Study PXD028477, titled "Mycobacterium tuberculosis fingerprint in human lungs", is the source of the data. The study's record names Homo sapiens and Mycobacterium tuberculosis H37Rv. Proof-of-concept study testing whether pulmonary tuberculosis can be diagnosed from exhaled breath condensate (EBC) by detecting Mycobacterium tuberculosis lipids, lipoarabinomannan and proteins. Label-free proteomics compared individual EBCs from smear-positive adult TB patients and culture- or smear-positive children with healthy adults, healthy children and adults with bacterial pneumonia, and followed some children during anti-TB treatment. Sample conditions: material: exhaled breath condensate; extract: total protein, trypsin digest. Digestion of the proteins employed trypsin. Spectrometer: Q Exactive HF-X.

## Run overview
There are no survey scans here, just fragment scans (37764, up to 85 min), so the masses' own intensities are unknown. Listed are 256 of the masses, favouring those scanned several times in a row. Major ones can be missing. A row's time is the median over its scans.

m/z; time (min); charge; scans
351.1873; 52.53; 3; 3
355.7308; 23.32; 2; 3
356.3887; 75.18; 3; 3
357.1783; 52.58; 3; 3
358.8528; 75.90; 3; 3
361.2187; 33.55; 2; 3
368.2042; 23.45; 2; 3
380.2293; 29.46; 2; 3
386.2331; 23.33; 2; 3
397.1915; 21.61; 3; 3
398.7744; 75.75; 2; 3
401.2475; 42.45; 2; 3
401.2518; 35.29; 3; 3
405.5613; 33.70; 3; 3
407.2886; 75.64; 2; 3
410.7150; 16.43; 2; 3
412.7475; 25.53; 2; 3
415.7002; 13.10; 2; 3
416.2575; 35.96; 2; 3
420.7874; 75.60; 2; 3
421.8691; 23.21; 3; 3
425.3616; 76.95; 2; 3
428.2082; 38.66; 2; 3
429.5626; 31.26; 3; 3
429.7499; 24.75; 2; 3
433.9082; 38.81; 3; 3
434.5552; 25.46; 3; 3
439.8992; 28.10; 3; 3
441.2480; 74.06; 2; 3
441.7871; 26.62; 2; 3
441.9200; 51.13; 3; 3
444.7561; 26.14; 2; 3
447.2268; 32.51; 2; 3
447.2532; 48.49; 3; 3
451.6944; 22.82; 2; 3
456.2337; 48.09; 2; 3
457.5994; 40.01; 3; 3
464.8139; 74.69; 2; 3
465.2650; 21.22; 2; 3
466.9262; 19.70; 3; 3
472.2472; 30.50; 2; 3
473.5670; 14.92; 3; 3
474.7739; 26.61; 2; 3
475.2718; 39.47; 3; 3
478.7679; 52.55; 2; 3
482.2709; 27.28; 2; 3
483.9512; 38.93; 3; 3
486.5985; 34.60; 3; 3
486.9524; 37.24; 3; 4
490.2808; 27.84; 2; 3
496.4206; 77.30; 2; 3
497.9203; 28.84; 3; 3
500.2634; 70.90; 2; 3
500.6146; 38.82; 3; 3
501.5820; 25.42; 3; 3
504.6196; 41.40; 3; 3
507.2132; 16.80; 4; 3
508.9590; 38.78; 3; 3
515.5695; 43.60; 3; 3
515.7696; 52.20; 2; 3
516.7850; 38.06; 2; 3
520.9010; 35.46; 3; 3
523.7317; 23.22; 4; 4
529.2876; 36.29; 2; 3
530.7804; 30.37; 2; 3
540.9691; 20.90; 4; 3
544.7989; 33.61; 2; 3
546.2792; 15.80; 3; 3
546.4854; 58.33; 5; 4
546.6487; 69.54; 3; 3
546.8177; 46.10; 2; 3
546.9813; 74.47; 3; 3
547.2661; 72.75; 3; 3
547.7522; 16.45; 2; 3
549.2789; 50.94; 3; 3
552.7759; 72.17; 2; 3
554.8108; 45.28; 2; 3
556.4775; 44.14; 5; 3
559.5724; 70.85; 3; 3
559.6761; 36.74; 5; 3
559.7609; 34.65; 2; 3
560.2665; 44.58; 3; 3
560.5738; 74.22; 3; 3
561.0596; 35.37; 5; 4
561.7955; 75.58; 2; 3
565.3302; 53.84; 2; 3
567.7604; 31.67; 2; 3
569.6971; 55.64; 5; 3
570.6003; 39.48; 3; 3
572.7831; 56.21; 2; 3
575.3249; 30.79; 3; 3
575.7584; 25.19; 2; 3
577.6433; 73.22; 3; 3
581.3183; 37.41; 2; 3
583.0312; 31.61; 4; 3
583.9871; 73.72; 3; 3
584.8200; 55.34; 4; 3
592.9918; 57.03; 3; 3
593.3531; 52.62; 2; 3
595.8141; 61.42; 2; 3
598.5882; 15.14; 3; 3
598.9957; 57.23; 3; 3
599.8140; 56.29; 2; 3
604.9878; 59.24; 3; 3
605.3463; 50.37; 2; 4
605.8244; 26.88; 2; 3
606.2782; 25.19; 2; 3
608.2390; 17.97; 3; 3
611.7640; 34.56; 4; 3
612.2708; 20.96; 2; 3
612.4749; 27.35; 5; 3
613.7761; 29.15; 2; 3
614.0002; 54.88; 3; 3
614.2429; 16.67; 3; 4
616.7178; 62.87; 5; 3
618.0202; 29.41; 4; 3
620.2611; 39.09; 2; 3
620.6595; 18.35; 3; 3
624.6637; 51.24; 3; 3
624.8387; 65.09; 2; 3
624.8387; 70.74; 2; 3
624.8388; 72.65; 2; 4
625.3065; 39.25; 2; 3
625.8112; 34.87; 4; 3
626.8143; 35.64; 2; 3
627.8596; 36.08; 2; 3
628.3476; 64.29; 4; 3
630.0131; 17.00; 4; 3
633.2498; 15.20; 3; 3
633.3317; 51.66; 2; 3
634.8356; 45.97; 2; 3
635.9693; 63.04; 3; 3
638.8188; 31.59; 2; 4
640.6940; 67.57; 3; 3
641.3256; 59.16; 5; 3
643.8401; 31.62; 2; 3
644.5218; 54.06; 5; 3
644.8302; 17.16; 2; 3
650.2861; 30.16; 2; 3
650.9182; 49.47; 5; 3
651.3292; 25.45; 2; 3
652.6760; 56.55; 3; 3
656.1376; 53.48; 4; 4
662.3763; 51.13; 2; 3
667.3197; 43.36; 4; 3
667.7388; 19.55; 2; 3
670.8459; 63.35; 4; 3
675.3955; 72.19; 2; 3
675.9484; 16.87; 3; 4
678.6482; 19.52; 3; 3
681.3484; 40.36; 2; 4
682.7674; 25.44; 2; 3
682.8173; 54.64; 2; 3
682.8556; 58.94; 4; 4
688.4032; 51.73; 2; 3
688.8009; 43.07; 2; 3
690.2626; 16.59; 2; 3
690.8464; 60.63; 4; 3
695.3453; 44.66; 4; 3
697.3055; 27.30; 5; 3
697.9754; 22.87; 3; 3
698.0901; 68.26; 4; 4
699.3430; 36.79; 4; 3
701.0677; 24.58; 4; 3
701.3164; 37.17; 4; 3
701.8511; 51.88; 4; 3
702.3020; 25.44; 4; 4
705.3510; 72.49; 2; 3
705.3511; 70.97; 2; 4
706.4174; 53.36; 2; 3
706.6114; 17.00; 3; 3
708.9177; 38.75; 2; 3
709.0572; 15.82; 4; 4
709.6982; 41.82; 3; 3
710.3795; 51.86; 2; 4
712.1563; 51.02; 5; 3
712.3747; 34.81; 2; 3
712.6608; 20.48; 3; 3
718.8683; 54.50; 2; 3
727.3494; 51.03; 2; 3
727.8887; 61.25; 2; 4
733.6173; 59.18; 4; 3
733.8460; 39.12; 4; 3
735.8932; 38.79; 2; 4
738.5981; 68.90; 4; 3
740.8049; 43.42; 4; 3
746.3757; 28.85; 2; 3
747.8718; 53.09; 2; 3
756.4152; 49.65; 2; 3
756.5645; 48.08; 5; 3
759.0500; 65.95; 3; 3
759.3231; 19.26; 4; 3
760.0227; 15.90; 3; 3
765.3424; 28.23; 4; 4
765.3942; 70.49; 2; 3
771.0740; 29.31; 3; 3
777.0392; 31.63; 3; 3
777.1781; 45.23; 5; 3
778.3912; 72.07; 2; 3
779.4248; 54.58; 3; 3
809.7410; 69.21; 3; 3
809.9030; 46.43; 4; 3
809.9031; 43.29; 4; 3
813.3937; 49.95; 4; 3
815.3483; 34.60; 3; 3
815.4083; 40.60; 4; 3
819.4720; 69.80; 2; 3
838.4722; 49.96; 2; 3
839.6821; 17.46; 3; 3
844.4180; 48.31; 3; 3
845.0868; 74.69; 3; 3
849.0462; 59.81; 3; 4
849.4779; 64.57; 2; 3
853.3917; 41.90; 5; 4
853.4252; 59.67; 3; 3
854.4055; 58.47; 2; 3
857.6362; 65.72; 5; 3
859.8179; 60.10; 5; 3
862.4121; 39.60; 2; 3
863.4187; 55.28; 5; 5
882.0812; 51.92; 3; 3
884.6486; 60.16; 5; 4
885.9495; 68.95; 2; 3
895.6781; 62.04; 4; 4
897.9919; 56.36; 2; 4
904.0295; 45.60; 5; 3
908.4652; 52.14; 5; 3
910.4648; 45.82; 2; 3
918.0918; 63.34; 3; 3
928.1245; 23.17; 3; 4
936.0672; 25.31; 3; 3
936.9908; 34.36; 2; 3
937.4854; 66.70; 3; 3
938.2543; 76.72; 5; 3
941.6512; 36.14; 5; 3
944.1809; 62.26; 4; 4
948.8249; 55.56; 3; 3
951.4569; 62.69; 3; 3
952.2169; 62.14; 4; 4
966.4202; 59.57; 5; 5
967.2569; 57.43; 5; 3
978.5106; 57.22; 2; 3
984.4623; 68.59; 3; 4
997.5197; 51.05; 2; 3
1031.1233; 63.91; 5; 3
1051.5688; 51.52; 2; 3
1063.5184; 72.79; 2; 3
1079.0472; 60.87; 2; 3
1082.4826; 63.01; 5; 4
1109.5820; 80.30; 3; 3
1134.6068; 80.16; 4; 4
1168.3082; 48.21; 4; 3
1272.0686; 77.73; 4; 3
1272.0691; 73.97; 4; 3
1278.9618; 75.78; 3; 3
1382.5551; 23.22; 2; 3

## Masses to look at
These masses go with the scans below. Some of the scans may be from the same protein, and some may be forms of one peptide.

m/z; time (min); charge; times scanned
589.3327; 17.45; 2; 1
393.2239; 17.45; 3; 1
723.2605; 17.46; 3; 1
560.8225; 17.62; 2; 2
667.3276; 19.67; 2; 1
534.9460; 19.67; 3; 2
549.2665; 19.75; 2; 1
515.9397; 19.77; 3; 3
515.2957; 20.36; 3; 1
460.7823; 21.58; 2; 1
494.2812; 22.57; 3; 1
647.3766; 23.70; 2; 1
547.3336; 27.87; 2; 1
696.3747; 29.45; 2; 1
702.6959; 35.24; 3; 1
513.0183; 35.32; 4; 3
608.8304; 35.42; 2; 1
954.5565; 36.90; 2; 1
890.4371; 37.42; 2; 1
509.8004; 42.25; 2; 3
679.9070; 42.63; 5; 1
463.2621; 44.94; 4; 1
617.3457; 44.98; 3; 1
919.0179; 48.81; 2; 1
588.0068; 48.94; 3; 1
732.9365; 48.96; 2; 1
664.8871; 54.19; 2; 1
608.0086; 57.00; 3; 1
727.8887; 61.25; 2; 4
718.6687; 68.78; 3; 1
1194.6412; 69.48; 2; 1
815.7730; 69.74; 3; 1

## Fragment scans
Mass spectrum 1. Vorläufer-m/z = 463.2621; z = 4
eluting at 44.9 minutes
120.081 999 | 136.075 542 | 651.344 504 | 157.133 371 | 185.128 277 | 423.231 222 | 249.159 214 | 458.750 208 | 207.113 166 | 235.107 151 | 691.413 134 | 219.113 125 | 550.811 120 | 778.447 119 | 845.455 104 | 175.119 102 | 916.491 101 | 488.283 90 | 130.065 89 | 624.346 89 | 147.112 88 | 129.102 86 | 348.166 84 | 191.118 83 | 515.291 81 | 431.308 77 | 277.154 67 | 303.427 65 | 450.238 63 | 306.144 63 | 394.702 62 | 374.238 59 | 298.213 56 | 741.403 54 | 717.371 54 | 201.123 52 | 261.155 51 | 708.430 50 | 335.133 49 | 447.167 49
Peak labels:
| m/z | ion |
|---|---|
| 147.112 | y1 |
| 431.308 | y3 |
| 845.455 | y7 |
| 423.231 | y7^2+ |
| 916.491 | y8 |
| 458.750 | y8^2+ |
| 515.291 | y9^2+ |
| 550.811 | y10^2+ |
| 624.346 | y11^2+ |
| 741.403 | y13^2+ |
| 185.128 | b2 |
| 298.213 | b3 |
| 129.102 | y1-H2O |
| 450.238 | y8-NH3^2+ |
| 651.344 | y12-NH3^2+ |
| 157.133 | a2 |
| 191.118 | AF-CO internal |
| 207.113 | AY-CO internal |
| 219.113 | AF internal |
| 235.107 | AY internal |
| 306.144 | AYA internal |
| 120.081 | F immonium |
| 136.075 | Y immonium |
Peptide: ALLAYAFALAGNQDKRK (confidence 0.99)

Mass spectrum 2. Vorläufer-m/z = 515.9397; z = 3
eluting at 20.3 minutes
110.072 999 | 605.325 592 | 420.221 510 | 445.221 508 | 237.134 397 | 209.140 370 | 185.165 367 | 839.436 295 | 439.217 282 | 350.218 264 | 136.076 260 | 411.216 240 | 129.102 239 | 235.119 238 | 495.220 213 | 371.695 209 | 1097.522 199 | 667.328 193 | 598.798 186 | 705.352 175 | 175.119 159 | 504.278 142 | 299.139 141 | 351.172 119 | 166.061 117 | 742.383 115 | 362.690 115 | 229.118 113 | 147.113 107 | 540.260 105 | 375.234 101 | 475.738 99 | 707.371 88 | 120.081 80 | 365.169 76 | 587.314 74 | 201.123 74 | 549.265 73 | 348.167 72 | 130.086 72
Peak labels:
| m/z | ion |
|---|---|
| 175.119 | y1 |
| 375.234 | y3 |
| 504.278 | y4 |
| 605.325 | y5 |
| 742.383 | y6 |
| 371.695 | y6^2+ |
| 839.436 | y7 |
| 420.221 | y7^2+ |
| 1097.522 | y9 |
| 549.265 | y9^2+ |
| 598.798 | y10^2+ |
| 667.328 | y11^2+ |
| 445.221 | y11^3+ |
| 350.218 | b3 |
| 707.371 | b6 |
| 587.314 | y5-H2O |
| 362.690 | y6-H2O^2+ |
| 411.216 | y7-H2O^2+ |
| 475.738 | y8-H2O^2+ |
| 540.260 | y9-H2O^2+ |
| 185.165 | a2 |
| 201.123 | TV internal |
| 209.140 | VH-CO internal |
| 229.118 | VE internal |
| 235.119 | PH internal |
| 237.134 | VH internal |
| 495.220 | HVEE internal |
| 110.072 | H immonium |
Peptide: LVHVEEPHTETVR (confidence 0.99)

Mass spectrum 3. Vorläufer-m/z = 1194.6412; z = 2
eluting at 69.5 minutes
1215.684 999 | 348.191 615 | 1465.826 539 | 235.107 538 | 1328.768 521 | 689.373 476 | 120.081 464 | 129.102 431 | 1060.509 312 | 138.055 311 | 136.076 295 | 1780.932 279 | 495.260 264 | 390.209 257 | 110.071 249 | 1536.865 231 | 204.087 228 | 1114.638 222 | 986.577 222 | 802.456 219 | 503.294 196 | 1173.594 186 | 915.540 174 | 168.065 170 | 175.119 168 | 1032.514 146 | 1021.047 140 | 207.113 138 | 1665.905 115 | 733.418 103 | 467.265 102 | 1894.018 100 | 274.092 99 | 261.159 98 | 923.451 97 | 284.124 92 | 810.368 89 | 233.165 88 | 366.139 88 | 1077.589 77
Peak labels:
| m/z | ion |
|---|---|
| 175.119 | y1 |
| 390.209 | y3 |
| 503.294 | y4 |
| 689.373 | y5 |
| 802.456 | y6 |
| 915.540 | y7 |
| 986.577 | y8 |
| 1114.638 | y9 |
| 1215.684 | y10 |
| 1328.768 | y11 |
| 1465.826 | y12 |
| 733.418 | y12^2+ |
| 1536.865 | y13 |
| 1665.905 | y14 |
| 1780.932 | y15 |
| 1894.018 | y16 |
| 1021.047 | y17^2+ |
| 1077.589 | y18^2+ |
| 235.107 | b2 |
| 348.191 | b3 |
| 495.260 | b4 |
| 923.451 | b8 |
| 1060.509 | b9 |
| 1173.594 | b10 |
| 207.113 | a2 |
| 467.265 | a4 |
| 1032.514 | a9 |
| 233.165 | IF-CO internal |
| 261.159 | IF internal |
| 110.071 | H immonium |
| 120.081 | F immonium |
| 136.076 | Y immonium |
Peptide: AYIFIDEAHITQALIWLSQR (confidence 0.99)

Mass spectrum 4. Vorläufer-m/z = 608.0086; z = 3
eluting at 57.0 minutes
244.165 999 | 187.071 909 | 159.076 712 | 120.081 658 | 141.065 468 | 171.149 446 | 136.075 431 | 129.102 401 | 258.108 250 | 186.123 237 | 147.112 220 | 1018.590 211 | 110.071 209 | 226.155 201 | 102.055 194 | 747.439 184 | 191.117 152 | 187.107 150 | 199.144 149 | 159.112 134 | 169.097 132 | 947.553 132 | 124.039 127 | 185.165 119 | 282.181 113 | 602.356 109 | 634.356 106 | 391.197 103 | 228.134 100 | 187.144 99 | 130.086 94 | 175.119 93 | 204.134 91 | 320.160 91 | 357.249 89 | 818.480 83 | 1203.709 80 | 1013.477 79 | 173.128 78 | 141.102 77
Peak labels:
| m/z | ion |
|---|---|
| 147.112 | y1 |
| 244.165 | y2 |
| 357.249 | y3 |
| 634.356 | y5 |
| 747.439 | y6 |
| 947.553 | y8 |
| 1018.590 | y9 |
| 1203.709 | y10 |
| 602.356 | y10^2+ |
| 818.480 | y14^2+ |
| 187.071 | b2 |
| 258.108 | b3 |
| 129.102 | y1-H2O |
| 130.086 | y1-NH3 |
| 226.155 | y2-H2O |
| 159.076 | a2 |
| 228.134 | LN internal |
| 320.160 | AFT internal |
| 391.197 | LNY internal |
| 102.055 | E immonium |
| 120.081 | F immonium |
| 136.075 | Y immonium |
Peptide: GEAFTLK(cam)ATVLNYLPK (confidence 0.90)

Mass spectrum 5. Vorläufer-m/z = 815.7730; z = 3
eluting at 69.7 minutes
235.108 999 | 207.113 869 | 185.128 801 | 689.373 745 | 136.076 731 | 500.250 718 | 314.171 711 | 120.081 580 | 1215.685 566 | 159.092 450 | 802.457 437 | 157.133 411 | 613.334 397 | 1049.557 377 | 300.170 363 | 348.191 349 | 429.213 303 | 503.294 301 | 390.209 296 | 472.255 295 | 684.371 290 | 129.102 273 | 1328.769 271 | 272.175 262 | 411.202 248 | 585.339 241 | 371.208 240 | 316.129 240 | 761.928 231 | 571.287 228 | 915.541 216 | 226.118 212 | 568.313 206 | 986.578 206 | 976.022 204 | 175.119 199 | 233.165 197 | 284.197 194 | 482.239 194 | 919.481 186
Against scan 3, the neutral mass is about 57.03 Da heavier. Recurring here: that scan's y3, y4, y5, y6, y7, y8, y10 and y11. Moved by the same mass, divided by the ion's charge: scan 3's y12^2+ to 761.928, y17^2+ to 1049.557.
Peak labels:
| m/z | ion |
|---|---|
| 175.119 | y1 |
| 390.209 | y3 |
| 503.294 | y4 |
| 689.373 | y5 |
| 802.457 | y6 |
| 915.541 | y7 |
| 986.578 | y8 |
| 1215.685 | y10 |
| 1328.769 | y11 |
| 761.928 | y12^2+ |
| 919.481 | y15^2+ |
| 976.022 | y16^2+ |
| 1049.557 | y17^2+ |
| 235.108 | b2 |
| 348.191 | b3 |
| 207.113 | a2 |
| 157.133 | AL-CO internal |
| 185.128 | AL internal |
| 272.175 | IW-CO internal |
| 300.170 | IW internal |
| 120.081 | F immonium |
| 136.076 | Y immonium |
| 159.092 | W immonium |
Peptide: AYIFIDEAH(cam)ITQALIWLSQR (confidence 0.85) / none of these (confidence 0.15)

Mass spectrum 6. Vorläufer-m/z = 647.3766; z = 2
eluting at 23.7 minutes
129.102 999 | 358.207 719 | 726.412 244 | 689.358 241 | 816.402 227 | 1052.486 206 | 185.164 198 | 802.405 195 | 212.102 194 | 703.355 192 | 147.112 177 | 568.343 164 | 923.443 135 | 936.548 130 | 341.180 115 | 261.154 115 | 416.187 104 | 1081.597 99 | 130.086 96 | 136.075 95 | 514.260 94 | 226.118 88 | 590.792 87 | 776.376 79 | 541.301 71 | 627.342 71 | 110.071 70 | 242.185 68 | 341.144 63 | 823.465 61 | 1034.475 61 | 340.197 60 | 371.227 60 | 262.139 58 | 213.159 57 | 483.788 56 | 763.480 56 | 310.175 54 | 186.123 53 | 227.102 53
Peak labels:
| m/z | ion |
|---|---|
| 147.112 | y1 |
| 261.154 | y2 |
| 358.207 | y3 |
| 568.343 | y5 |
| 483.788 | y9^2+ |
| 1081.597 | y10 |
| 541.301 | y10^2+ |
| 213.159 | b2 |
| 627.342 | b6 |
| 726.412 | b7 |
| 823.465 | b8 |
| 936.548 | b9 |
| 129.102 | y1-H2O |
| 130.086 | y1-NH3 |
| 340.197 | y3-H2O |
| 341.180 | y3-NH3 |
| 310.175 | b3-H2O |
| 185.164 | a2 |
| 212.102 | PN internal |
Peptide: LVDGK(cam)GVPIPNK (confidence 0.70) / none of these (confidence 0.30)

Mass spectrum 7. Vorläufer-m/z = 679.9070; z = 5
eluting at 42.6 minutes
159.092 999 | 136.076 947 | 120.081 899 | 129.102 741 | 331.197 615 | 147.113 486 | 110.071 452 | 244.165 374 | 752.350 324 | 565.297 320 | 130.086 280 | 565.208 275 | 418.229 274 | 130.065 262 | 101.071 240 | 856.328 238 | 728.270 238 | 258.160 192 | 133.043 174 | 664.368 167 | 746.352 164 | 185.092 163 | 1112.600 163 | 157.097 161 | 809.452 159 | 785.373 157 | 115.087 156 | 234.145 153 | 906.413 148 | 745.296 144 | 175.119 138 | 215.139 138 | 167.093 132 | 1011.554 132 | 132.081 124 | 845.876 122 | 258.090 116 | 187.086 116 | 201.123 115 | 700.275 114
Peak labels:
| m/z | ion |
|---|---|
| 147.113 | y1 |
| 234.145 | y2 |
| 331.197 | y3 |
| 418.229 | y4 |
| 565.297 | y5 |
| 664.368 | y6 |
| 1011.554 | y9 |
| 1112.600 | y10 |
| 752.350 | y19^3+ |
| 785.373 | y20^3+ |
| 185.092 | b2 |
| 565.208 | b5 |
| 728.270 | b6 |
| 856.328 | b7 |
| 129.102 | y1-H2O |
| 130.086 | y1-NH3 |
| 157.097 | a2 |
| 700.275 | a6 |
| 258.090 | PC(cam) internal |
| 101.071 | Q immonium |
| 110.071 | H immonium |
| 120.081 | F immonium |
| 133.043 | C(cam) immonium |
| 136.076 | Y immonium |
| 159.092 | W immonium |
Peptide: SPC(cam)YGYQWVSEEHEEAHH(cam)TAYLVFSPSK (confidence 0.15) / SPC(cam)YGYQWVSEEHEEAH(cam)HTAYLVFSPSK (confidence 0.15) / SPC(cam)YGYQWVSEEH(cam)EEAHHTAYLVFSPSK (confidence 0.15) / SPC(cam)YGYQWVSEEHEE(cam)AHHTAYLVFSPSK (confidence 0.05) / none of these (confidence 0.50)

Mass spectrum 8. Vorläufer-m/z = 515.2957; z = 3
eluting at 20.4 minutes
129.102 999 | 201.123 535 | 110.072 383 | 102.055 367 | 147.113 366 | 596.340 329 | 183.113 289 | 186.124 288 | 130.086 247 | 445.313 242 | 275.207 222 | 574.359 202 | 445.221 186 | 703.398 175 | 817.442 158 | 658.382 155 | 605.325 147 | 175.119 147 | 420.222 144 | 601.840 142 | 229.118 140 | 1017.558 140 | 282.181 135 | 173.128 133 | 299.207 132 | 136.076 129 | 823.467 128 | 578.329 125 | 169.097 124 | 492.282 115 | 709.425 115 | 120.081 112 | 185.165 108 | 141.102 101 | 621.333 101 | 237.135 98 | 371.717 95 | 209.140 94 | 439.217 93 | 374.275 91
Peak labels:
| m/z | ion |
|---|---|
| 147.113 | y1 |
| 275.207 | y2 |
| 374.275 | y3 |
| 445.313 | y4 |
| 574.359 | y5 |
| 703.398 | y6 |
| 817.442 | y7 |
| 1017.558 | y9 |
| 601.840 | y10^2+ |
| 658.382 | y11^2+ |
| 229.118 | b2 |
| 129.102 | y1-H2O |
| 130.086 | y1-NH3 |
| 596.340 | b5-H2O |
| 709.425 | b6-H2O |
| 823.467 | b7-H2O |
| 102.055 | a1 |
| 201.123 | a2 |
| 299.207 | LK(cam) internal |
Peptide: EVLK(cam)SLNEEAVKK (confidence 0.90)

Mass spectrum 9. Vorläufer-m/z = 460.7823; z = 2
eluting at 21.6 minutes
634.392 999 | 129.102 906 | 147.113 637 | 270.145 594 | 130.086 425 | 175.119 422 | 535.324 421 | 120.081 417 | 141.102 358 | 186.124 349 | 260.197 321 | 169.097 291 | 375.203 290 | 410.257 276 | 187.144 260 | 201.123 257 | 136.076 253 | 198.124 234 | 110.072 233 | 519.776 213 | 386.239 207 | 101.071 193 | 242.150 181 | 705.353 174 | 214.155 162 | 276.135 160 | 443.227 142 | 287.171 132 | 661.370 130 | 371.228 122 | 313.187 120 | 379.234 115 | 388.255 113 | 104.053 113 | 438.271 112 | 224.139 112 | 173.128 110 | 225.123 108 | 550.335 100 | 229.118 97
Peak labels:
| m/z | ion |
|---|---|
| 147.113 | y1 |
| 260.197 | y2 |
| 388.255 | y3 |
| 535.324 | y4 |
| 634.392 | y5 |
| 410.257 | y6^2+ |
| 287.171 | b2 |
| 386.239 | b3 |
| 661.370 | b5 |
| 129.102 | y1-H2O |
| 130.086 | y1-NH3 |
| 371.228 | y3-NH3 |
| 270.145 | b2-NH3 |
| 214.155 | QL-CO internal |
| 242.150 | QL internal |
| 276.135 | FQ internal |
| 375.203 | VFQ internal |
| 101.071 | Q immonium |
| 120.081 | F immonium |
Peptide: TK(cam)VFQLK (confidence 0.85) / none of these (confidence 0.15)

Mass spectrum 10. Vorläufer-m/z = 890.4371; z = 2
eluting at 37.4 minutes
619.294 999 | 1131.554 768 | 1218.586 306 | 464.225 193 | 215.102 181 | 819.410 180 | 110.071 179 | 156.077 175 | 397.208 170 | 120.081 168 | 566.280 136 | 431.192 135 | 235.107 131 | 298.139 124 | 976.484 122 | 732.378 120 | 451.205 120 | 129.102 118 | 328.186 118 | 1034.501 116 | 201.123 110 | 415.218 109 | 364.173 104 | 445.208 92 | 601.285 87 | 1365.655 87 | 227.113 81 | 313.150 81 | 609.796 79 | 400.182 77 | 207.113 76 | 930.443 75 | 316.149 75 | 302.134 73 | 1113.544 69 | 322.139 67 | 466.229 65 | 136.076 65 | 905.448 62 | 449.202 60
Peak labels:
| m/z | ion |
|---|---|
| 156.077 | y1 |
| 227.113 | y2 |
| 364.173 | y3 |
| 451.205 | y4 |
| 619.294 | y6 |
| 732.378 | y7 |
| 819.410 | y8 |
| 1034.501 | y10 |
| 1131.554 | y11 |
| 566.280 | y11^2+ |
| 1218.586 | y12 |
| 609.796 | y12^2+ |
| 1365.655 | y13 |
| 215.102 | b2 |
| 328.186 | b3 |
| 415.218 | b4 |
| 601.285 | y6-H2O |
| 930.443 | y9-NH3 |
| 1113.544 | y11-H2O |
| 397.208 | b4-H2O |
| 201.123 | LS internal |
| 207.113 | SF-CO internal |
| 235.107 | SF internal |
| 298.139 | DLS-H2O internal |
| 313.150 | PSQ internal |
| 316.149 | DLS internal |
| 322.139 | SFS internal |
| 400.182 | SPSQ internal |
| 464.225 | PASHA internal |
| 110.071 | H immonium |
| 120.081 | F immonium |
Peptide: VDLSFSPSQSLPASHAH (confidence 0.99)

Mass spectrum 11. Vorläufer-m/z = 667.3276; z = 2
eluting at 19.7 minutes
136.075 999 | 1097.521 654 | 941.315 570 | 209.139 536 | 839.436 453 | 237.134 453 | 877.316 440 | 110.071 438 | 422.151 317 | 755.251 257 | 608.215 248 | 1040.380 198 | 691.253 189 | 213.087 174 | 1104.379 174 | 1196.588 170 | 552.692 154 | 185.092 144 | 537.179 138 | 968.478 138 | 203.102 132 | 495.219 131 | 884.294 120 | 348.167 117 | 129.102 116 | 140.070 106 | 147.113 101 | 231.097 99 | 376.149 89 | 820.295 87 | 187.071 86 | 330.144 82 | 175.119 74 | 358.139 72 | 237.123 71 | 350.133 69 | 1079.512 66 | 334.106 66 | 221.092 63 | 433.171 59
Compared with scan 2, this peptide measures about 212.16 Da lighter. Recurring here: scan 2's y1, y7 and y9. Moved by the same mass: that scan's b6 to 495.219 (b4 here).
Peak labels:
| m/z | ion |
|---|---|
| 175.119 | y1 |
| 839.436 | y7 |
| 968.478 | y8 |
| 1097.521 | y9 |
| 1196.588 | y10 |
| 237.134 | b2 |
| 495.219 | b4 |
| 1079.512 | y9-H2O |
| 348.167 | b3-H2O |
| 209.139 | a2 |
| 110.071 | H immonium |
Peptide: HVEEPHTETVR (confidence 0.99)

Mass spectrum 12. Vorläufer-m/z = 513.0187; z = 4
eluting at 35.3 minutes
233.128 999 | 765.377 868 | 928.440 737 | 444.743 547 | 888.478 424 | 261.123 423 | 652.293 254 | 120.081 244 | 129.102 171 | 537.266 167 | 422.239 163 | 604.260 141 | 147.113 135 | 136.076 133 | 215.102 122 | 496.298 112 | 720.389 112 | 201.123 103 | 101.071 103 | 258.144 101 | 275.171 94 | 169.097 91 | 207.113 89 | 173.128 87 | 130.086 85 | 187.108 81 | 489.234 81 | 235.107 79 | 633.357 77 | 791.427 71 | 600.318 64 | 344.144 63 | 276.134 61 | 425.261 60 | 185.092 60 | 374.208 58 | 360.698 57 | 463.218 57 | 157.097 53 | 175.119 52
Compared with scan 10, this peptide measures about 269.19 Da heavier. The peaks in common include that scan's b2. Moved by the same mass: scan 10's y1 to 425.261 (y3 here), y2 to 496.298 (y4 here), y3 to 633.357 (y5 here), y4 to 720.389 (y6 here), y6 to 888.478 (y8 here).
Peak labels:
| m/z | ion |
|---|---|
| 175.119 | y1 |
| 425.261 | y3 |
| 496.298 | y4 |
| 633.357 | y5 |
| 720.389 | y6 |
| 360.698 | y6^2+ |
| 791.427 | y7 |
| 888.478 | y8 |
| 444.743 | y8^2+ |
| 215.102 | b2 |
| 600.318 | y11-NH3^2+ |
| 187.108 | a2 |
| 463.218 | DLSF internal |
| 101.071 | Q immonium |
| 120.081 | F immonium |
Peptide: VDLSFSPSQSLPASHAHLR (confidence 0.90)

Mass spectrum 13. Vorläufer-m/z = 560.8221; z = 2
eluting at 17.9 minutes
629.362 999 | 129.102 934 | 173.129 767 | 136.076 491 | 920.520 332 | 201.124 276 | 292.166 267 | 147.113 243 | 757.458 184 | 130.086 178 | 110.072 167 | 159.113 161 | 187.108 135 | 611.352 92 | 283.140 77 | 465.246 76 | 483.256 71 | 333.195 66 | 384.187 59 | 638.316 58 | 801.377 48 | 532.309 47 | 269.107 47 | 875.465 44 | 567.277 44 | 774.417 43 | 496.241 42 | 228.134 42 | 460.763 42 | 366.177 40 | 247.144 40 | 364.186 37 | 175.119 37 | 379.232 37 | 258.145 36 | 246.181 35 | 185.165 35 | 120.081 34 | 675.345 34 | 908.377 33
Peak labels:
| m/z | ion |
|---|---|
| 147.113 | y1 |
| 246.181 | y2 |
| 532.309 | y5 |
| 629.362 | y6 |
| 757.458 | y7 |
| 379.232 | y7^2+ |
| 920.520 | y8 |
| 460.763 | y8^2+ |
| 201.124 | b2 |
| 364.186 | b3 |
| 774.417 | b7 |
| 875.465 | b8 |
| 129.102 | y1-H2O |
| 130.086 | y1-NH3 |
| 258.145 | y5-NH3^2+ |
| 611.352 | y6-H2O |
| 173.129 | a2 |
| 283.140 | PGQ internal |
| 292.166 | YK internal |
| 384.187 | PGQT internal |
| 483.256 | PGQTV internal |
| 136.076 | Y immonium |
Peptide: SIYKPGQTVK (confidence 0.99)

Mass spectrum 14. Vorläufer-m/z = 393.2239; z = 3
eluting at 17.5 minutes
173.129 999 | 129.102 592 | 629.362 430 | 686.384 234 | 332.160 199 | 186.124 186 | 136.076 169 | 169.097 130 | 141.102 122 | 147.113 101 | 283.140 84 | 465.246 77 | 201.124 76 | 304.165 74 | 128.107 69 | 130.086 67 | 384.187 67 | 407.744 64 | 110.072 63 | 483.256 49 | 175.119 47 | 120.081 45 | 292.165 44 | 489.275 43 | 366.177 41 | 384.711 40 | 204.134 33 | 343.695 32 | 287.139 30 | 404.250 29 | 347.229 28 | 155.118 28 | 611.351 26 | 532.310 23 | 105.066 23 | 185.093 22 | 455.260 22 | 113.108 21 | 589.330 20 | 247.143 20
Peak labels: none made
Peptide: unidentified

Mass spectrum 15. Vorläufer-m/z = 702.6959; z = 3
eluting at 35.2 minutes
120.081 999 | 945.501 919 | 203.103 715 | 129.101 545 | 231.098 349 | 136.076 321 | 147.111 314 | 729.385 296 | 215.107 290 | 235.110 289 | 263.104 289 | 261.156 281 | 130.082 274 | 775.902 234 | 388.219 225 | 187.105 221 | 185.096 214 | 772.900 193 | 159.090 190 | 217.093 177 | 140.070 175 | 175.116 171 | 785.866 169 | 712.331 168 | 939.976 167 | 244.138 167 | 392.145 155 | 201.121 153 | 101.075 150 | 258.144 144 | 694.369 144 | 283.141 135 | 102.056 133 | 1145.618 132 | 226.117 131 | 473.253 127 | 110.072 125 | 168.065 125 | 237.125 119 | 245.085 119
Peak labels:
| m/z | ion |
|---|---|
| 175.116 | y1 |
| 945.501 | y8 |
| 473.253 | y8^2+ |
| 1145.618 | y10 |
| 729.385 | y13^2+ |
| 772.900 | y14^2+ |
| 187.105 | a2 |
| 110.072 | H immonium |
| 120.081 | F immonium |
Peptide: VDLSFSPSQSLPASHAH(cam)LR (confidence 0.20) / VDLSFSPSQSLPASH(cam)AHLR (confidence 0.20) / none of these (confidence 0.60)

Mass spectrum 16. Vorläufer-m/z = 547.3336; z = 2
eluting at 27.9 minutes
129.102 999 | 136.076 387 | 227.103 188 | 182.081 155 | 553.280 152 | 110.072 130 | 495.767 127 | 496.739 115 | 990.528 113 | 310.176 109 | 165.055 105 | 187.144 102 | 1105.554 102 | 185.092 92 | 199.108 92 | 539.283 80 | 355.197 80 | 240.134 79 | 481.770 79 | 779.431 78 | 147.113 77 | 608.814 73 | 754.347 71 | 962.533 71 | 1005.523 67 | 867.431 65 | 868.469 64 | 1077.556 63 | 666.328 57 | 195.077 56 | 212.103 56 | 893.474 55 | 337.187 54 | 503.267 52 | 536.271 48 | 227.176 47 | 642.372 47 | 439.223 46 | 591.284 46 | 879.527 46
Peak labels:
| m/z | ion |
|---|---|
| 147.113 | y1 |
| 879.527 | y7 |
| 129.102 | y1-H2O |
| 187.144 | a2 |
Peptide: TITK(cam)LSFVK (confidence 0.25) / LTKLAKEYK (confidence 0.05) / none of these (confidence 0.70)

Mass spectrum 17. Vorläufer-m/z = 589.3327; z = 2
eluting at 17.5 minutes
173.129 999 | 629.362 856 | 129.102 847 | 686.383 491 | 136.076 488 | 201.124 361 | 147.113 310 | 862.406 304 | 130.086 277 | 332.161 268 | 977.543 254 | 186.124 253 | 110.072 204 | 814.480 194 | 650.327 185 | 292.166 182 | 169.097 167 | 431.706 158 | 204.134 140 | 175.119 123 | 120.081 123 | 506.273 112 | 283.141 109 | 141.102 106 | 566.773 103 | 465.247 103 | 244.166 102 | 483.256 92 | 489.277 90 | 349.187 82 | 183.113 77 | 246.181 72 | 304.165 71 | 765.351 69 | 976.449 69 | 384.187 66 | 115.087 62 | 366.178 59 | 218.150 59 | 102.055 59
Relative to scan 13, the neutral mass is about 57.02 Da heavier. Recurring here: scan 13's b2, y1, y2 and y6. Shifted by that mass, divided by the ion's charge: that scan's y7 to 814.480, y8 to 977.543, y8^2+ to 489.277.
Peak labels:
| m/z | ion |
|---|---|
| 147.113 | y1 |
| 246.181 | y2 |
| 629.362 | y6 |
| 814.480 | y7 |
| 977.543 | y8 |
| 489.277 | y8^2+ |
| 201.124 | b2 |
| 129.102 | y1-H2O |
| 130.086 | y1-NH3 |
| 183.113 | b2-H2O |
| 173.129 | a2 |
| 283.141 | PGQ internal |
| 349.187 | YK(cam) internal |
| 384.187 | PGQT internal |
| 483.256 | PGQTV internal |
| 136.076 | Y immonium |
Peptide: SIYK(cam)PGQTVK (confidence 0.70) / none of these (confidence 0.30)

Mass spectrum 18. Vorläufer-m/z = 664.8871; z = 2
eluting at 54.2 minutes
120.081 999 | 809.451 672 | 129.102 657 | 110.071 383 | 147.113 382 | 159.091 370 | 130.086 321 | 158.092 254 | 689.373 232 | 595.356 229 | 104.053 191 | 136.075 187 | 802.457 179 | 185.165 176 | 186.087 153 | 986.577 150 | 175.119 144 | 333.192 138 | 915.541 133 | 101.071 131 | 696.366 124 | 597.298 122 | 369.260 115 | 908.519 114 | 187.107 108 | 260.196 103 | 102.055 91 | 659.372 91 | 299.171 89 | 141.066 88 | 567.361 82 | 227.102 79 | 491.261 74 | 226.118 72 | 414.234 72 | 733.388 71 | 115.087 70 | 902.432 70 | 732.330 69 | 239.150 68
Against scan 3, this peptide measures about 1059.51 Da lighter. Shared peaks include that scan's y1, y5, y6, y7 and y8.
Peak labels:
| m/z | ion |
|---|---|
| 175.119 | y1 |
| 689.373 | y5 |
| 802.457 | y6 |
| 915.541 | y7 |
| 986.577 | y8 |
| 414.234 | b4 |
| 158.092 | y1-NH3 |
| 809.451 | b7-NH3 |
| 101.071 | Q immonium |
| 159.091 | W immonium |
Peptide: ITQALIWLSQR (confidence 0.99)

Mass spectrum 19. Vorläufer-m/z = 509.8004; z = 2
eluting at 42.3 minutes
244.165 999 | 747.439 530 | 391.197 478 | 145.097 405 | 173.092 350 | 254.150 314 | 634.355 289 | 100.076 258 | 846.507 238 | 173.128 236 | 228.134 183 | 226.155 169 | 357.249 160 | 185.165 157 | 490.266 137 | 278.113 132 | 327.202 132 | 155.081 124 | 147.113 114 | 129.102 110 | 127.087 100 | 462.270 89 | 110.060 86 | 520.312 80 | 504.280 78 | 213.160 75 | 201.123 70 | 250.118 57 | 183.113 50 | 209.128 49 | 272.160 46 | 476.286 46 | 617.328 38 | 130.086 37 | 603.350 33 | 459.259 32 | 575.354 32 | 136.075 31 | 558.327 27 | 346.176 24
Compared with scan 4, this peptide measures about 803.42 Da lighter. The peaks in common include scan 4's y1, y2, y3, y5 and y6.
Peak labels:
| m/z | ion |
|---|---|
| 147.113 | y1 |
| 244.165 | y2 |
| 357.249 | y3 |
| 520.312 | y4 |
| 634.355 | y5 |
| 747.439 | y6 |
| 846.507 | y7 |
| 173.092 | b2 |
| 272.160 | b3 |
| 129.102 | y1-H2O |
| 130.086 | y1-NH3 |
| 226.155 | y2-H2O |
| 617.328 | y5-NH3 |
| 155.081 | b2-H2O |
| 254.150 | b3-H2O |
| 145.097 | a2 |
| 173.128 | TV-CO internal |
| 183.113 | TV-H2O internal |
| 185.165 | VL-CO internal |
| 201.123 | TV internal |
| 213.160 | VL internal |
| 228.134 | LN internal |
| 250.118 | NY-CO internal |
| 278.113 | NY internal |
| 327.202 | VLN internal |
| 391.197 | LNY internal |
| 490.266 | VLNY internal |
| 504.280 | LNYL internal |
| 136.075 | Y immonium |
Peptide: ATVLNYLPK (confidence 0.99)

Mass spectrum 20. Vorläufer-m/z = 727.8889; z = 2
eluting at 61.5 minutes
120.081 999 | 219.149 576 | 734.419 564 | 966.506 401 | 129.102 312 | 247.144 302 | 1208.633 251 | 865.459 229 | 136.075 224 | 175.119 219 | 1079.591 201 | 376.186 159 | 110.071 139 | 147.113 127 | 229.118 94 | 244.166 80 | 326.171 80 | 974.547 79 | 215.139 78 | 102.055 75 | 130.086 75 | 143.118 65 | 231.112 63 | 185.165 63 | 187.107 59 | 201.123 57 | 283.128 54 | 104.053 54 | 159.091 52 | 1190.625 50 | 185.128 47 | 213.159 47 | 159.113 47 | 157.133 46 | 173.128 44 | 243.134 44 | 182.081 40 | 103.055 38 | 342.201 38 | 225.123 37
Peak labels:
| m/z | ion |
|---|---|
| 175.119 | y1 |
| 734.419 | y6 |
| 865.459 | y7 |
| 966.506 | y8 |
| 1079.591 | y9 |
| 1208.633 | y10 |
| 247.144 | b2 |
| 376.186 | b3 |
| 1190.625 | y10-H2O |
| 219.149 | a2 |
| 159.113 | SV-CO internal |
| 185.165 | VI-CO internal |
| 187.107 | SV internal |
| 201.123 | VE-CO internal |
| 213.159 | VI internal |
| 215.139 | LT internal |
| 225.123 | EL-H2O internal |
| 229.118 | VE internal |
| 243.134 | EL internal |
| 342.201 | VEL internal |
| 102.055 | E immonium |
| 104.053 | M immonium |
| 120.081 | F immonium |
| 136.075 | Y immonium |
Peptide: FVELTMPYSVIR (confidence 0.99)

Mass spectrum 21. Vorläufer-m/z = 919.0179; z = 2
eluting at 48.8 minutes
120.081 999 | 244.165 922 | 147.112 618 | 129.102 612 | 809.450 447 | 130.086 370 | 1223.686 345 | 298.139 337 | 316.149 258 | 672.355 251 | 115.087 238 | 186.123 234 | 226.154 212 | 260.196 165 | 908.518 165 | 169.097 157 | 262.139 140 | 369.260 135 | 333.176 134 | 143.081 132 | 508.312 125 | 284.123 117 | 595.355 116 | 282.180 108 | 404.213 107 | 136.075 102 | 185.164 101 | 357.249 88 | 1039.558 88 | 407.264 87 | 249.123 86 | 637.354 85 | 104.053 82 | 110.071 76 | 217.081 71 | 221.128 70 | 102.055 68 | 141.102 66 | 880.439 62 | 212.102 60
Peak labels:
| m/z | ion |
|---|---|
| 147.112 | y1 |
| 672.355 | y6 |
| 1223.686 | y11 |
| 217.081 | b2 |
| 316.149 | b3 |
| 129.102 | y1-H2O |
| 130.086 | y1-NH3 |
| 298.139 | b3-H2O |
| 284.123 | PEG internal |
| 102.055 | E immonium |
Peptide: DTVIK(cam)PLLVEPEGLEK (confidence 0.40) / none of these (confidence 0.60)

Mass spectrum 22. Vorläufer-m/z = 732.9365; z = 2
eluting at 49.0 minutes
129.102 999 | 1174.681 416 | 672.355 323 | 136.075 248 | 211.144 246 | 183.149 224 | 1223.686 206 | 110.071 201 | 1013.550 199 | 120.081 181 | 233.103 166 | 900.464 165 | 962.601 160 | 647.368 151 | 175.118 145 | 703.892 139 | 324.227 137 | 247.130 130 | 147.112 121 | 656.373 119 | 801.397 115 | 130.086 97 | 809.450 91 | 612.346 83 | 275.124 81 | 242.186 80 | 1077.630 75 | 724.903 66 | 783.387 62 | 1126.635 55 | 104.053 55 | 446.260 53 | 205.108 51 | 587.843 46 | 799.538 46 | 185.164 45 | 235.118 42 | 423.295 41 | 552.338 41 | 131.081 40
Peak labels:
| m/z | ion |
|---|---|
| 147.112 | y1 |
| 446.260 | y4 |
| 672.355 | y6 |
| 801.397 | y7 |
| 900.464 | y8 |
| 1013.550 | y9 |
| 1126.635 | y10 |
| 1223.686 | y11 |
| 612.346 | y11^2+ |
| 242.186 | b2 |
| 129.102 | y1-H2O |
| 130.086 | y1-NH3 |
| 783.387 | y7-H2O |
| 324.227 | b6-NH3^2+ |
| 423.295 | PLLV internal |
| 552.338 | PLLVE internal |
Peptide: IKPLLVEPEGLEK (confidence 0.99)

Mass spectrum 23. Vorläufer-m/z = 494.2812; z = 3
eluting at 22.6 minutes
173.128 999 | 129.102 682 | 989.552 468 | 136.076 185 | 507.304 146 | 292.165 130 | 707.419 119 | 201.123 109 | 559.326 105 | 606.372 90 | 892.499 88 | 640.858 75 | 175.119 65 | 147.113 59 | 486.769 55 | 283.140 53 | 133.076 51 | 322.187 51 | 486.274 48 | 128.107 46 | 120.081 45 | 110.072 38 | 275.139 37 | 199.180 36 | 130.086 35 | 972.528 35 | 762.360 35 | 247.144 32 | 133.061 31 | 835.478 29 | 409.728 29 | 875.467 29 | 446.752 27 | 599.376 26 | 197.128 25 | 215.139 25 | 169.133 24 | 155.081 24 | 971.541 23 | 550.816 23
Compared with scan 13, this peptide measures about 360.19 Da heavier. Shared peaks include that scan's b2 and b8. Shifted by that mass, divided by the ion's charge: scan 13's y1 to 507.304 (y3 here), y2 to 606.372 (y4 here), y5 to 892.499 (y7 here), y6 to 989.552 (y8 here), y7^2+ to 559.326 (y9^2+ here).
Peak labels:
| m/z | ion |
|---|---|
| 175.119 | y1 |
| 322.187 | y2 |
| 507.304 | y3 |
| 606.372 | y4 |
| 707.419 | y5 |
| 835.478 | y6 |
| 892.499 | y7 |
| 446.752 | y7^2+ |
| 989.552 | y8 |
| 559.326 | y9^2+ |
| 640.858 | y10^2+ |
| 201.123 | b2 |
| 875.467 | b8 |
| 409.728 | y6-NH3^2+ |
| 971.541 | y8-H2O |
| 972.528 | y8-NH3 |
| 486.274 | y8-H2O^2+ |
| 486.769 | y8-NH3^2+ |
| 550.816 | y9-NH3^2+ |
| 173.128 | a2 |
| 155.081 | PG internal |
| 283.140 | PGQ internal |
| 292.165 | YK internal |
| 120.081 | F immonium |
| 136.076 | Y immonium |
Peptide: SIYKPGQTVK(cam)FR (confidence 0.90)

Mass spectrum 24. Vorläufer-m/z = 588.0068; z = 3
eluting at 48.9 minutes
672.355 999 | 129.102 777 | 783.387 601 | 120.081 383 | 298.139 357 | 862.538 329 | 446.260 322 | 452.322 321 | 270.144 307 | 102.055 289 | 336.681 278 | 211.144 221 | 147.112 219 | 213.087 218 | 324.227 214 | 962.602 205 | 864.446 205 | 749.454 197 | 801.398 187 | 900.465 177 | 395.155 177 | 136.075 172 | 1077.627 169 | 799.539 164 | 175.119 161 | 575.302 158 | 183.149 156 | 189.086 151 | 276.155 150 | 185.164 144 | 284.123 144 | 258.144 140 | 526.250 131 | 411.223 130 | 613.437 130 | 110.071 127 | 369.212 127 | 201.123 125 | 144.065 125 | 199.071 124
Peak labels: none made
Peptide: no confident match

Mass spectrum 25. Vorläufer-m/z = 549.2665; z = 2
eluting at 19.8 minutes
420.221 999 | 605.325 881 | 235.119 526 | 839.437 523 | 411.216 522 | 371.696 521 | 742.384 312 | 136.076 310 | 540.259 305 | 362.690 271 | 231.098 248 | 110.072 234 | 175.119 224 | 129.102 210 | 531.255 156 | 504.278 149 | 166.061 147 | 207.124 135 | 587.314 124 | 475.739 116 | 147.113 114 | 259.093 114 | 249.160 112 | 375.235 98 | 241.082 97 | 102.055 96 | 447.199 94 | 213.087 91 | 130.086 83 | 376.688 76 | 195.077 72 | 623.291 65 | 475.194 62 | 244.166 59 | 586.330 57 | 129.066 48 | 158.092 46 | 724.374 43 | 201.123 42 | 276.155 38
Against scan 11, the neutral mass is about 236.12 Da lighter. Recurring here: that scan's y1 and y7. Shifted by that mass: scan 11's b4 to 259.093 (b2 here).
Peak labels:
| m/z | ion |
|---|---|
| 175.119 | y1 |
| 375.235 | y3 |
| 504.278 | y4 |
| 605.325 | y5 |
| 742.384 | y6 |
| 371.696 | y6^2+ |
| 839.437 | y7 |
| 420.221 | y7^2+ |
| 259.093 | b2 |
| 158.092 | y1-NH3 |
| 587.314 | y5-H2O |
| 724.374 | y6-H2O |
| 362.690 | y6-H2O^2+ |
| 411.216 | y7-H2O^2+ |
| 475.739 | y8-H2O^2+ |
| 241.082 | b2-H2O |
| 475.194 | b4-H2O |
| 102.055 | a1 |
| 231.098 | a2 |
| 540.259 | precursor-H2O^2+ |
| 201.123 | TV internal |
| 207.124 | PH-CO internal |
| 235.119 | PH internal |
| 110.072 | H immonium |
Peptide: EEPHTETVR (confidence 0.99)

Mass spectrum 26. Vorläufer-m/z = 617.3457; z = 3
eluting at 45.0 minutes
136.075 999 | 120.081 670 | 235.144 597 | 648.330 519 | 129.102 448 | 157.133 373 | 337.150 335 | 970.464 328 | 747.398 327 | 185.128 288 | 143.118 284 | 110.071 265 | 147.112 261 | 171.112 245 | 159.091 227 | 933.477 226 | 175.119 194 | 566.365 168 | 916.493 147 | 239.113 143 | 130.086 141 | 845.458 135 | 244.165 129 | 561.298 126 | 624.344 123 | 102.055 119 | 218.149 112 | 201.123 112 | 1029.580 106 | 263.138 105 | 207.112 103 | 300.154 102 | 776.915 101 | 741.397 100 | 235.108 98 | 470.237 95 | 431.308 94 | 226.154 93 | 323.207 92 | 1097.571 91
Same neutral mass as scan 1, at another charge and at about the same time. The peaks in common include scan 1's b2, y1, y3, y7, y8, y11^2+ and y13^2+.
Peak labels:
| m/z | ion |
|---|---|
| 147.112 | y1 |
| 431.308 | y3 |
| 845.458 | y7 |
| 916.493 | y8 |
| 1029.580 | y9 |
| 624.344 | y11^2+ |
| 741.397 | y13^2+ |
| 776.915 | y14^2+ |
| 185.128 | b2 |
| 129.102 | y1-H2O |
| 130.086 | y1-NH3 |
| 157.133 | a2 |
| 120.081 | F immonium |
| 136.075 | Y immonium |
Peptide: ALLAYAFALAGNQDKRK (confidence 0.99)

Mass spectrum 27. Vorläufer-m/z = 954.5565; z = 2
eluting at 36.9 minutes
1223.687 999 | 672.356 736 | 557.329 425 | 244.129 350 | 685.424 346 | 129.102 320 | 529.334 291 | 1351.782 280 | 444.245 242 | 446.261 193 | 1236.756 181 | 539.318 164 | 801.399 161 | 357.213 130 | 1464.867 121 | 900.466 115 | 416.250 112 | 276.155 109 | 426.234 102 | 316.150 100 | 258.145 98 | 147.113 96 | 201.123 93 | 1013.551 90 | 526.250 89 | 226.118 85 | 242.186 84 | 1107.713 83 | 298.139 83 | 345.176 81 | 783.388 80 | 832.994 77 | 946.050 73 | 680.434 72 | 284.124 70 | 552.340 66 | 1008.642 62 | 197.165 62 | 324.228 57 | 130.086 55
Against scan 22, this peptide measures about 443.24 Da heavier. Recurring here: that scan's y1, y4, y6, y7, y8, y9 and y11. Moved by the same mass: that scan's b2 to 685.424 (b6 here).
Peak labels:
| m/z | ion |
|---|---|
| 147.113 | y1 |
| 276.155 | y2 |
| 446.261 | y4 |
| 672.356 | y6 |
| 801.399 | y7 |
| 900.466 | y8 |
| 1013.551 | y9 |
| 1223.687 | y11 |
| 1351.782 | y12 |
| 1464.867 | y13 |
| 832.994 | y15^2+ |
| 244.129 | b2 |
| 345.176 | b3 |
| 444.245 | b4 |
| 557.329 | b5 |
| 685.424 | b6 |
| 1008.642 | b9 |
| 1107.713 | b10 |
| 1236.756 | b11 |
| 129.102 | y1-H2O |
| 130.086 | y1-NH3 |
| 258.145 | y2-H2O |
| 783.388 | y7-H2O |
| 226.118 | b2-H2O |
| 426.234 | b4-H2O |
| 539.318 | b5-H2O |
| 416.250 | a4 |
| 529.334 | a5 |
| 946.050 | precursor-NH3^2+ |
| 201.123 | TV internal |
| 242.186 | IK internal |
| 284.124 | PEG internal |
| 298.139 | DTV-H2O internal |
| 316.150 | DTV internal |
| 324.228 | PLL internal |
| 526.250 | PEGLE internal |
| 552.340 | PLLVE internal |
Peptide: KDTVIKPLLVEPEGLEK (confidence 0.99)

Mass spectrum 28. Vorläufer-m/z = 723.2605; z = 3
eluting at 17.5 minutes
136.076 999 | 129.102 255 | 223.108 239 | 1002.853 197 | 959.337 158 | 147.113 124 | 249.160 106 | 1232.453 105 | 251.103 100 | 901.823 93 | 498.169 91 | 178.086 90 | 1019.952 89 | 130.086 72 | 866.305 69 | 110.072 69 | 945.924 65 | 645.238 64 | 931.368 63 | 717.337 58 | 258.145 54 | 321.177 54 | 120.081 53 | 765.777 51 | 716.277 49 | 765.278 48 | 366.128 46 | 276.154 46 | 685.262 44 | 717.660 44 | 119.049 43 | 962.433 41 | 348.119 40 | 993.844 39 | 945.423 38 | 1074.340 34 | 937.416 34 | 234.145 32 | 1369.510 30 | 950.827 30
Peak labels:
| m/z | ion |
|---|---|
| 147.113 | y1 |
| 276.154 | y2 |
| 498.169 | y3 |
| 645.238 | y4 |
| 716.277 | y5 |
| 931.368 | y7 |
| 1232.453 | y10 |
| 1369.510 | y11 |
| 685.262 | y11^2+ |
| 765.278 | y12^2+ |
| 866.305 | y14^2+ |
| 901.823 | y15^2+ |
| 959.337 | y16^2+ |
| 1002.853 | y17^2+ |
| 251.103 | b2 |
| 366.128 | b3 |
| 129.102 | y1-H2O |
| 130.086 | y1-NH3 |
| 258.145 | y2-H2O |
| 950.827 | y16-NH3^2+ |
| 993.844 | y17-H2O^2+ |
| 348.119 | b3-H2O |
| 223.108 | a2 |
| 110.072 | H immonium |
| 120.081 | F immonium |
| 136.076 | Y immonium |
| 765.777 | y12^2+ isotope |
Peptide: YSDASDC(cam)HGEDSQAFC(cys)EK (confidence 0.90)

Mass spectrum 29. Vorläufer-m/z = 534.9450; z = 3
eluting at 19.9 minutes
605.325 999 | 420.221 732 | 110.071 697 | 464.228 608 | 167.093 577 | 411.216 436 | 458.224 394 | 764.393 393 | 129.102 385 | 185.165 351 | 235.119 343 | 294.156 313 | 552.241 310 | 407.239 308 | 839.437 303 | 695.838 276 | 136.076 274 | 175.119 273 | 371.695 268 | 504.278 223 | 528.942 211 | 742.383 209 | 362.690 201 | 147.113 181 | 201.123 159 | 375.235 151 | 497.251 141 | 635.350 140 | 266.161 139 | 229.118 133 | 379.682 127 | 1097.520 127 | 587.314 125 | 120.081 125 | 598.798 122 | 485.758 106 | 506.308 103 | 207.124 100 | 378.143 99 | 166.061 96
Relative to scan 2, the neutral mass is about 57.02 Da heavier. The peaks in common include that scan's y4, y5, y6, y6^2+, y7, y7^2+, y9 and y10^2+. Moved by the same mass, divided by the ion's charge: scan 2's b3 to 407.239, b6 to 764.393, y11^2+ to 695.838, y11^3+ to 464.228.
Peak labels:
| m/z | ion |
|---|---|
| 175.119 | y1 |
| 375.235 | y3 |
| 504.278 | y4 |
| 605.325 | y5 |
| 742.383 | y6 |
| 371.695 | y6^2+ |
| 839.437 | y7 |
| 420.221 | y7^2+ |
| 1097.520 | y9 |
| 598.798 | y10^2+ |
| 695.838 | y11^2+ |
| 464.228 | y11^3+ |
| 497.251 | y12^3+ |
| 407.239 | b3 |
| 506.308 | b4 |
| 635.350 | b5 |
| 764.393 | b6 |
| 587.314 | y5-H2O |
| 362.690 | y6-H2O^2+ |
| 411.216 | y7-H2O^2+ |
| 185.165 | a2 |
| 528.942 | precursor-H2O^3+ |
| 201.123 | TV internal |
| 207.124 | PH-CO internal |
| 229.118 | VE internal |
| 235.119 | PH internal |
| 266.161 | VH(cam)-CO internal |
| 294.156 | VH(cam) internal |
| 552.241 | H(cam)VEE internal |
| 110.071 | H immonium |
Peptide: LVH(cam)VEEPHTETVR (confidence 0.90)

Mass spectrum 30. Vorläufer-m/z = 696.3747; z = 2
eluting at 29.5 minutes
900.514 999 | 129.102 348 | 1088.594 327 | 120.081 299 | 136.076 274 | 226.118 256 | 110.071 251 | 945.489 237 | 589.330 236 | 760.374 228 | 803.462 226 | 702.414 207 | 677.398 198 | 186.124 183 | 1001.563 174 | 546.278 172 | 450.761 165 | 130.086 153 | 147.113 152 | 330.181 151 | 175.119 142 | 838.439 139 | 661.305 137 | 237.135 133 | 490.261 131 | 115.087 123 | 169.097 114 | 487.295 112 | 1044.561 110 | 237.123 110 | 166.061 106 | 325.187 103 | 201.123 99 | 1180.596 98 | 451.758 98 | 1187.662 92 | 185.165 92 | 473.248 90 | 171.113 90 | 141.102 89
Peak labels:
| m/z | ion |
|---|---|
| 175.119 | y1 |
| 546.278 | y4 |
| 661.305 | y5 |
| 760.374 | y6 |
| 945.489 | y7 |
| 473.248 | y7^2+ |
| 1044.561 | y8 |
| 201.123 | b2 |
| 330.181 | b3-H2O |
| 110.071 | H immonium |
| 120.081 | F immonium |
Peptide: LSFVK(cam)VDSHFR (confidence 0.90)

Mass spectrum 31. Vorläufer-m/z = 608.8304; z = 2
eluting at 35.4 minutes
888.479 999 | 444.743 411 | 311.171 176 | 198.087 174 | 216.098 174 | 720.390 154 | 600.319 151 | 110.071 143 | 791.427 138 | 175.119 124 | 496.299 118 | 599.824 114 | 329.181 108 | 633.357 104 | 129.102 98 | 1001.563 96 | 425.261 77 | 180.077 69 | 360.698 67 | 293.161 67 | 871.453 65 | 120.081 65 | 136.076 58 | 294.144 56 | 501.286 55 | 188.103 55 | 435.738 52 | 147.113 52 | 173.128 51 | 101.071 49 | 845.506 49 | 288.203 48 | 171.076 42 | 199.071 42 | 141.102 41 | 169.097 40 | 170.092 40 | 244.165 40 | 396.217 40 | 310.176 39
Against scan 12, this peptide measures about 832.40 Da lighter. Recurring here: scan 12's y3, y4, y5, y6, y6^2+, y7, y8 and y8^2+.
Peak labels:
| m/z | ion |
|---|---|
| 175.119 | y1 |
| 288.203 | y2 |
| 425.261 | y3 |
| 496.299 | y4 |
| 633.357 | y5 |
| 720.390 | y6 |
| 360.698 | y6^2+ |
| 791.427 | y7 |
| 396.217 | y7^2+ |
| 888.479 | y8 |
| 444.743 | y8^2+ |
| 1001.563 | y9 |
| 501.286 | y9^2+ |
| 216.098 | b2 |
| 329.181 | b3 |
| 871.453 | y8-NH3 |
| 435.738 | y8-H2O^2+ |
| 198.087 | b2-H2O |
| 199.071 | b2-NH3 |
| 311.171 | b3-H2O |
| 101.071 | a1 |
| 188.103 | a2 |
| 599.824 | precursor-H2O^2+ |
| 600.319 | precursor-NH3^2+ |
| 141.102 | PA-CO internal |
| 169.097 | PA internal |
| 110.071 | H immonium |
Peptide: QSLPASHAHLR (confidence 0.99)

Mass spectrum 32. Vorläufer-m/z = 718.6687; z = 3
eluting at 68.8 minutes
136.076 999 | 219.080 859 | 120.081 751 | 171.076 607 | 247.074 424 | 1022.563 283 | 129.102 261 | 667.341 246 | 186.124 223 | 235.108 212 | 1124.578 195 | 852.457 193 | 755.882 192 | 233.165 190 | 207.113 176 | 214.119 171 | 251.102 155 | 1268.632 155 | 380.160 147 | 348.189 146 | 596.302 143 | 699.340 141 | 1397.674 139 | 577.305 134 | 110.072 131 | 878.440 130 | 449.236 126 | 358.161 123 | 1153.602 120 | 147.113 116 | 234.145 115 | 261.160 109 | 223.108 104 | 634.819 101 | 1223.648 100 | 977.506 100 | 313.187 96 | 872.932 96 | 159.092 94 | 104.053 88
Peak labels:
| m/z | ion |
|---|---|
| 147.113 | y1 |
| 234.145 | y2 |
| 348.189 | y3 |
| 449.236 | y4 |
| 596.302 | y5 |
| 667.341 | y6 |
| 852.457 | y7 |
| 1022.563 | y9 |
| 1153.602 | y10 |
| 577.305 | y10^2+ |
| 1268.632 | y11 |
| 634.819 | y11^2+ |
| 1397.674 | y12 |
| 699.340 | y12^2+ |
| 755.882 | y13^2+ |
| 872.932 | y15^2+ |
| 247.074 | b2 |
| 129.102 | y1-H2O |
| 219.080 | a2 |
| 207.113 | SF-CO internal |
| 223.108 | YS-CO internal |
| 233.165 | FL-CO internal |
| 235.108 | SF internal |
| 251.102 | YS internal |
| 261.160 | FL internal |
| 358.161 | LED internal |
| 104.053 | M immonium |
| 120.081 | F immonium |
| 136.076 | Y immonium |
Peptide: DMYSFLEDMGLK(cam)AFTNSK (confidence 0.90)

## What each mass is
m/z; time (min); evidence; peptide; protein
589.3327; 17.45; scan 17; SIYK(cam)PGQTVK (uncertain); A2M, if the peptide is right
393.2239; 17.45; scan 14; unknown; -
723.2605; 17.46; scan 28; YSDASDC(cam)HGEDSQAFC(cys)EK; A2M
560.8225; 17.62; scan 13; SIYKPGQTVK; A2M
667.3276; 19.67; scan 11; HVEEPHTETVR; A2M
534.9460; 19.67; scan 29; LVH(cam)VEEPHTETVR; A2M
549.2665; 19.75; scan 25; EEPHTETVR; A2M
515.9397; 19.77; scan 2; LVHVEEPHTETVR; A2M
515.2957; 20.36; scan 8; EVLK(cam)SLNEEAVKK; A2M
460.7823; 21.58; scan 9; TK(cam)VFQLK; A2M
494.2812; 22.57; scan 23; SIYKPGQTVK(cam)FR; A2M
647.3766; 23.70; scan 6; LVDGK(cam)GVPIPNK (uncertain); A2M (or a close relative), if the peptide is right
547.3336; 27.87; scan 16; TITK(cam)LSFVK (only a guess); A2M, if the peptide is right
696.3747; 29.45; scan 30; LSFVK(cam)VDSHFR; A2M
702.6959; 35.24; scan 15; VDLSFSPSQSLPASHAH(cam)LR (only a guess); A2M, if the peptide is right
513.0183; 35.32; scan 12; VDLSFSPSQSLPASHAHLR; A2M
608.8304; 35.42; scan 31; QSLPASHAHLR; A2M
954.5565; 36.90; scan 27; KDTVIKPLLVEPEGLEK; A2M
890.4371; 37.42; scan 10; VDLSFSPSQSLPASHAH; A2M
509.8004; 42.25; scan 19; ATVLNYLPK; A2M (or a close relative)
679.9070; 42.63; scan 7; SPC(cam)YGYQWVSEEHEEAHH(cam)TAYLVFSPSK (only a guess); A2M, if the peptide is right
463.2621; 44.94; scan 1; ALLAYAFALAGNQDKRK; A2M
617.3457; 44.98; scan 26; ALLAYAFALAGNQDKRK; A2M
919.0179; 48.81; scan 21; DTVIK(cam)PLLVEPEGLEK (only a guess); A2M, if the peptide is right
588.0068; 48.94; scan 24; unknown; -
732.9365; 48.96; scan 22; IKPLLVEPEGLEK; A2M
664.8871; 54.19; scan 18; ITQALIWLSQR; A2M
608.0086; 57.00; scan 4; GEAFTLK(cam)ATVLNYLPK; A2M
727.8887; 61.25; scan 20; FVELTMPYSVIR; A2M (or a close relative)
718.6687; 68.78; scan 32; DMYSFLEDMGLK(cam)AFTNSK; A2M
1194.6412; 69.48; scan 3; AYIFIDEAHITQALIWLSQR; A2M
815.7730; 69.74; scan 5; AYIFIDEAH(cam)ITQALIWLSQR; A2M

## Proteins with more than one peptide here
- Scans 1, 2, 3, 4, 5, 8, 9, 10, 11, 12, 13, 18, 19, 20, 22, 23, 25, 26, 27, 28, 29, 30, 31 and 32: 21 peptides of Alpha-2-macroglobulin (A2M, P01023). These scans cover residues 136-147, 272-289, 306-312, 350-360, 568-586, 665-682, 720-732, 793-820, 896-912, 1054-1073 and 1148-1177 of its 1474 residues. 2 of the peptides could also come from a close relative. Scans 6, 7, 15, 16, 17 and 21 may belong here too.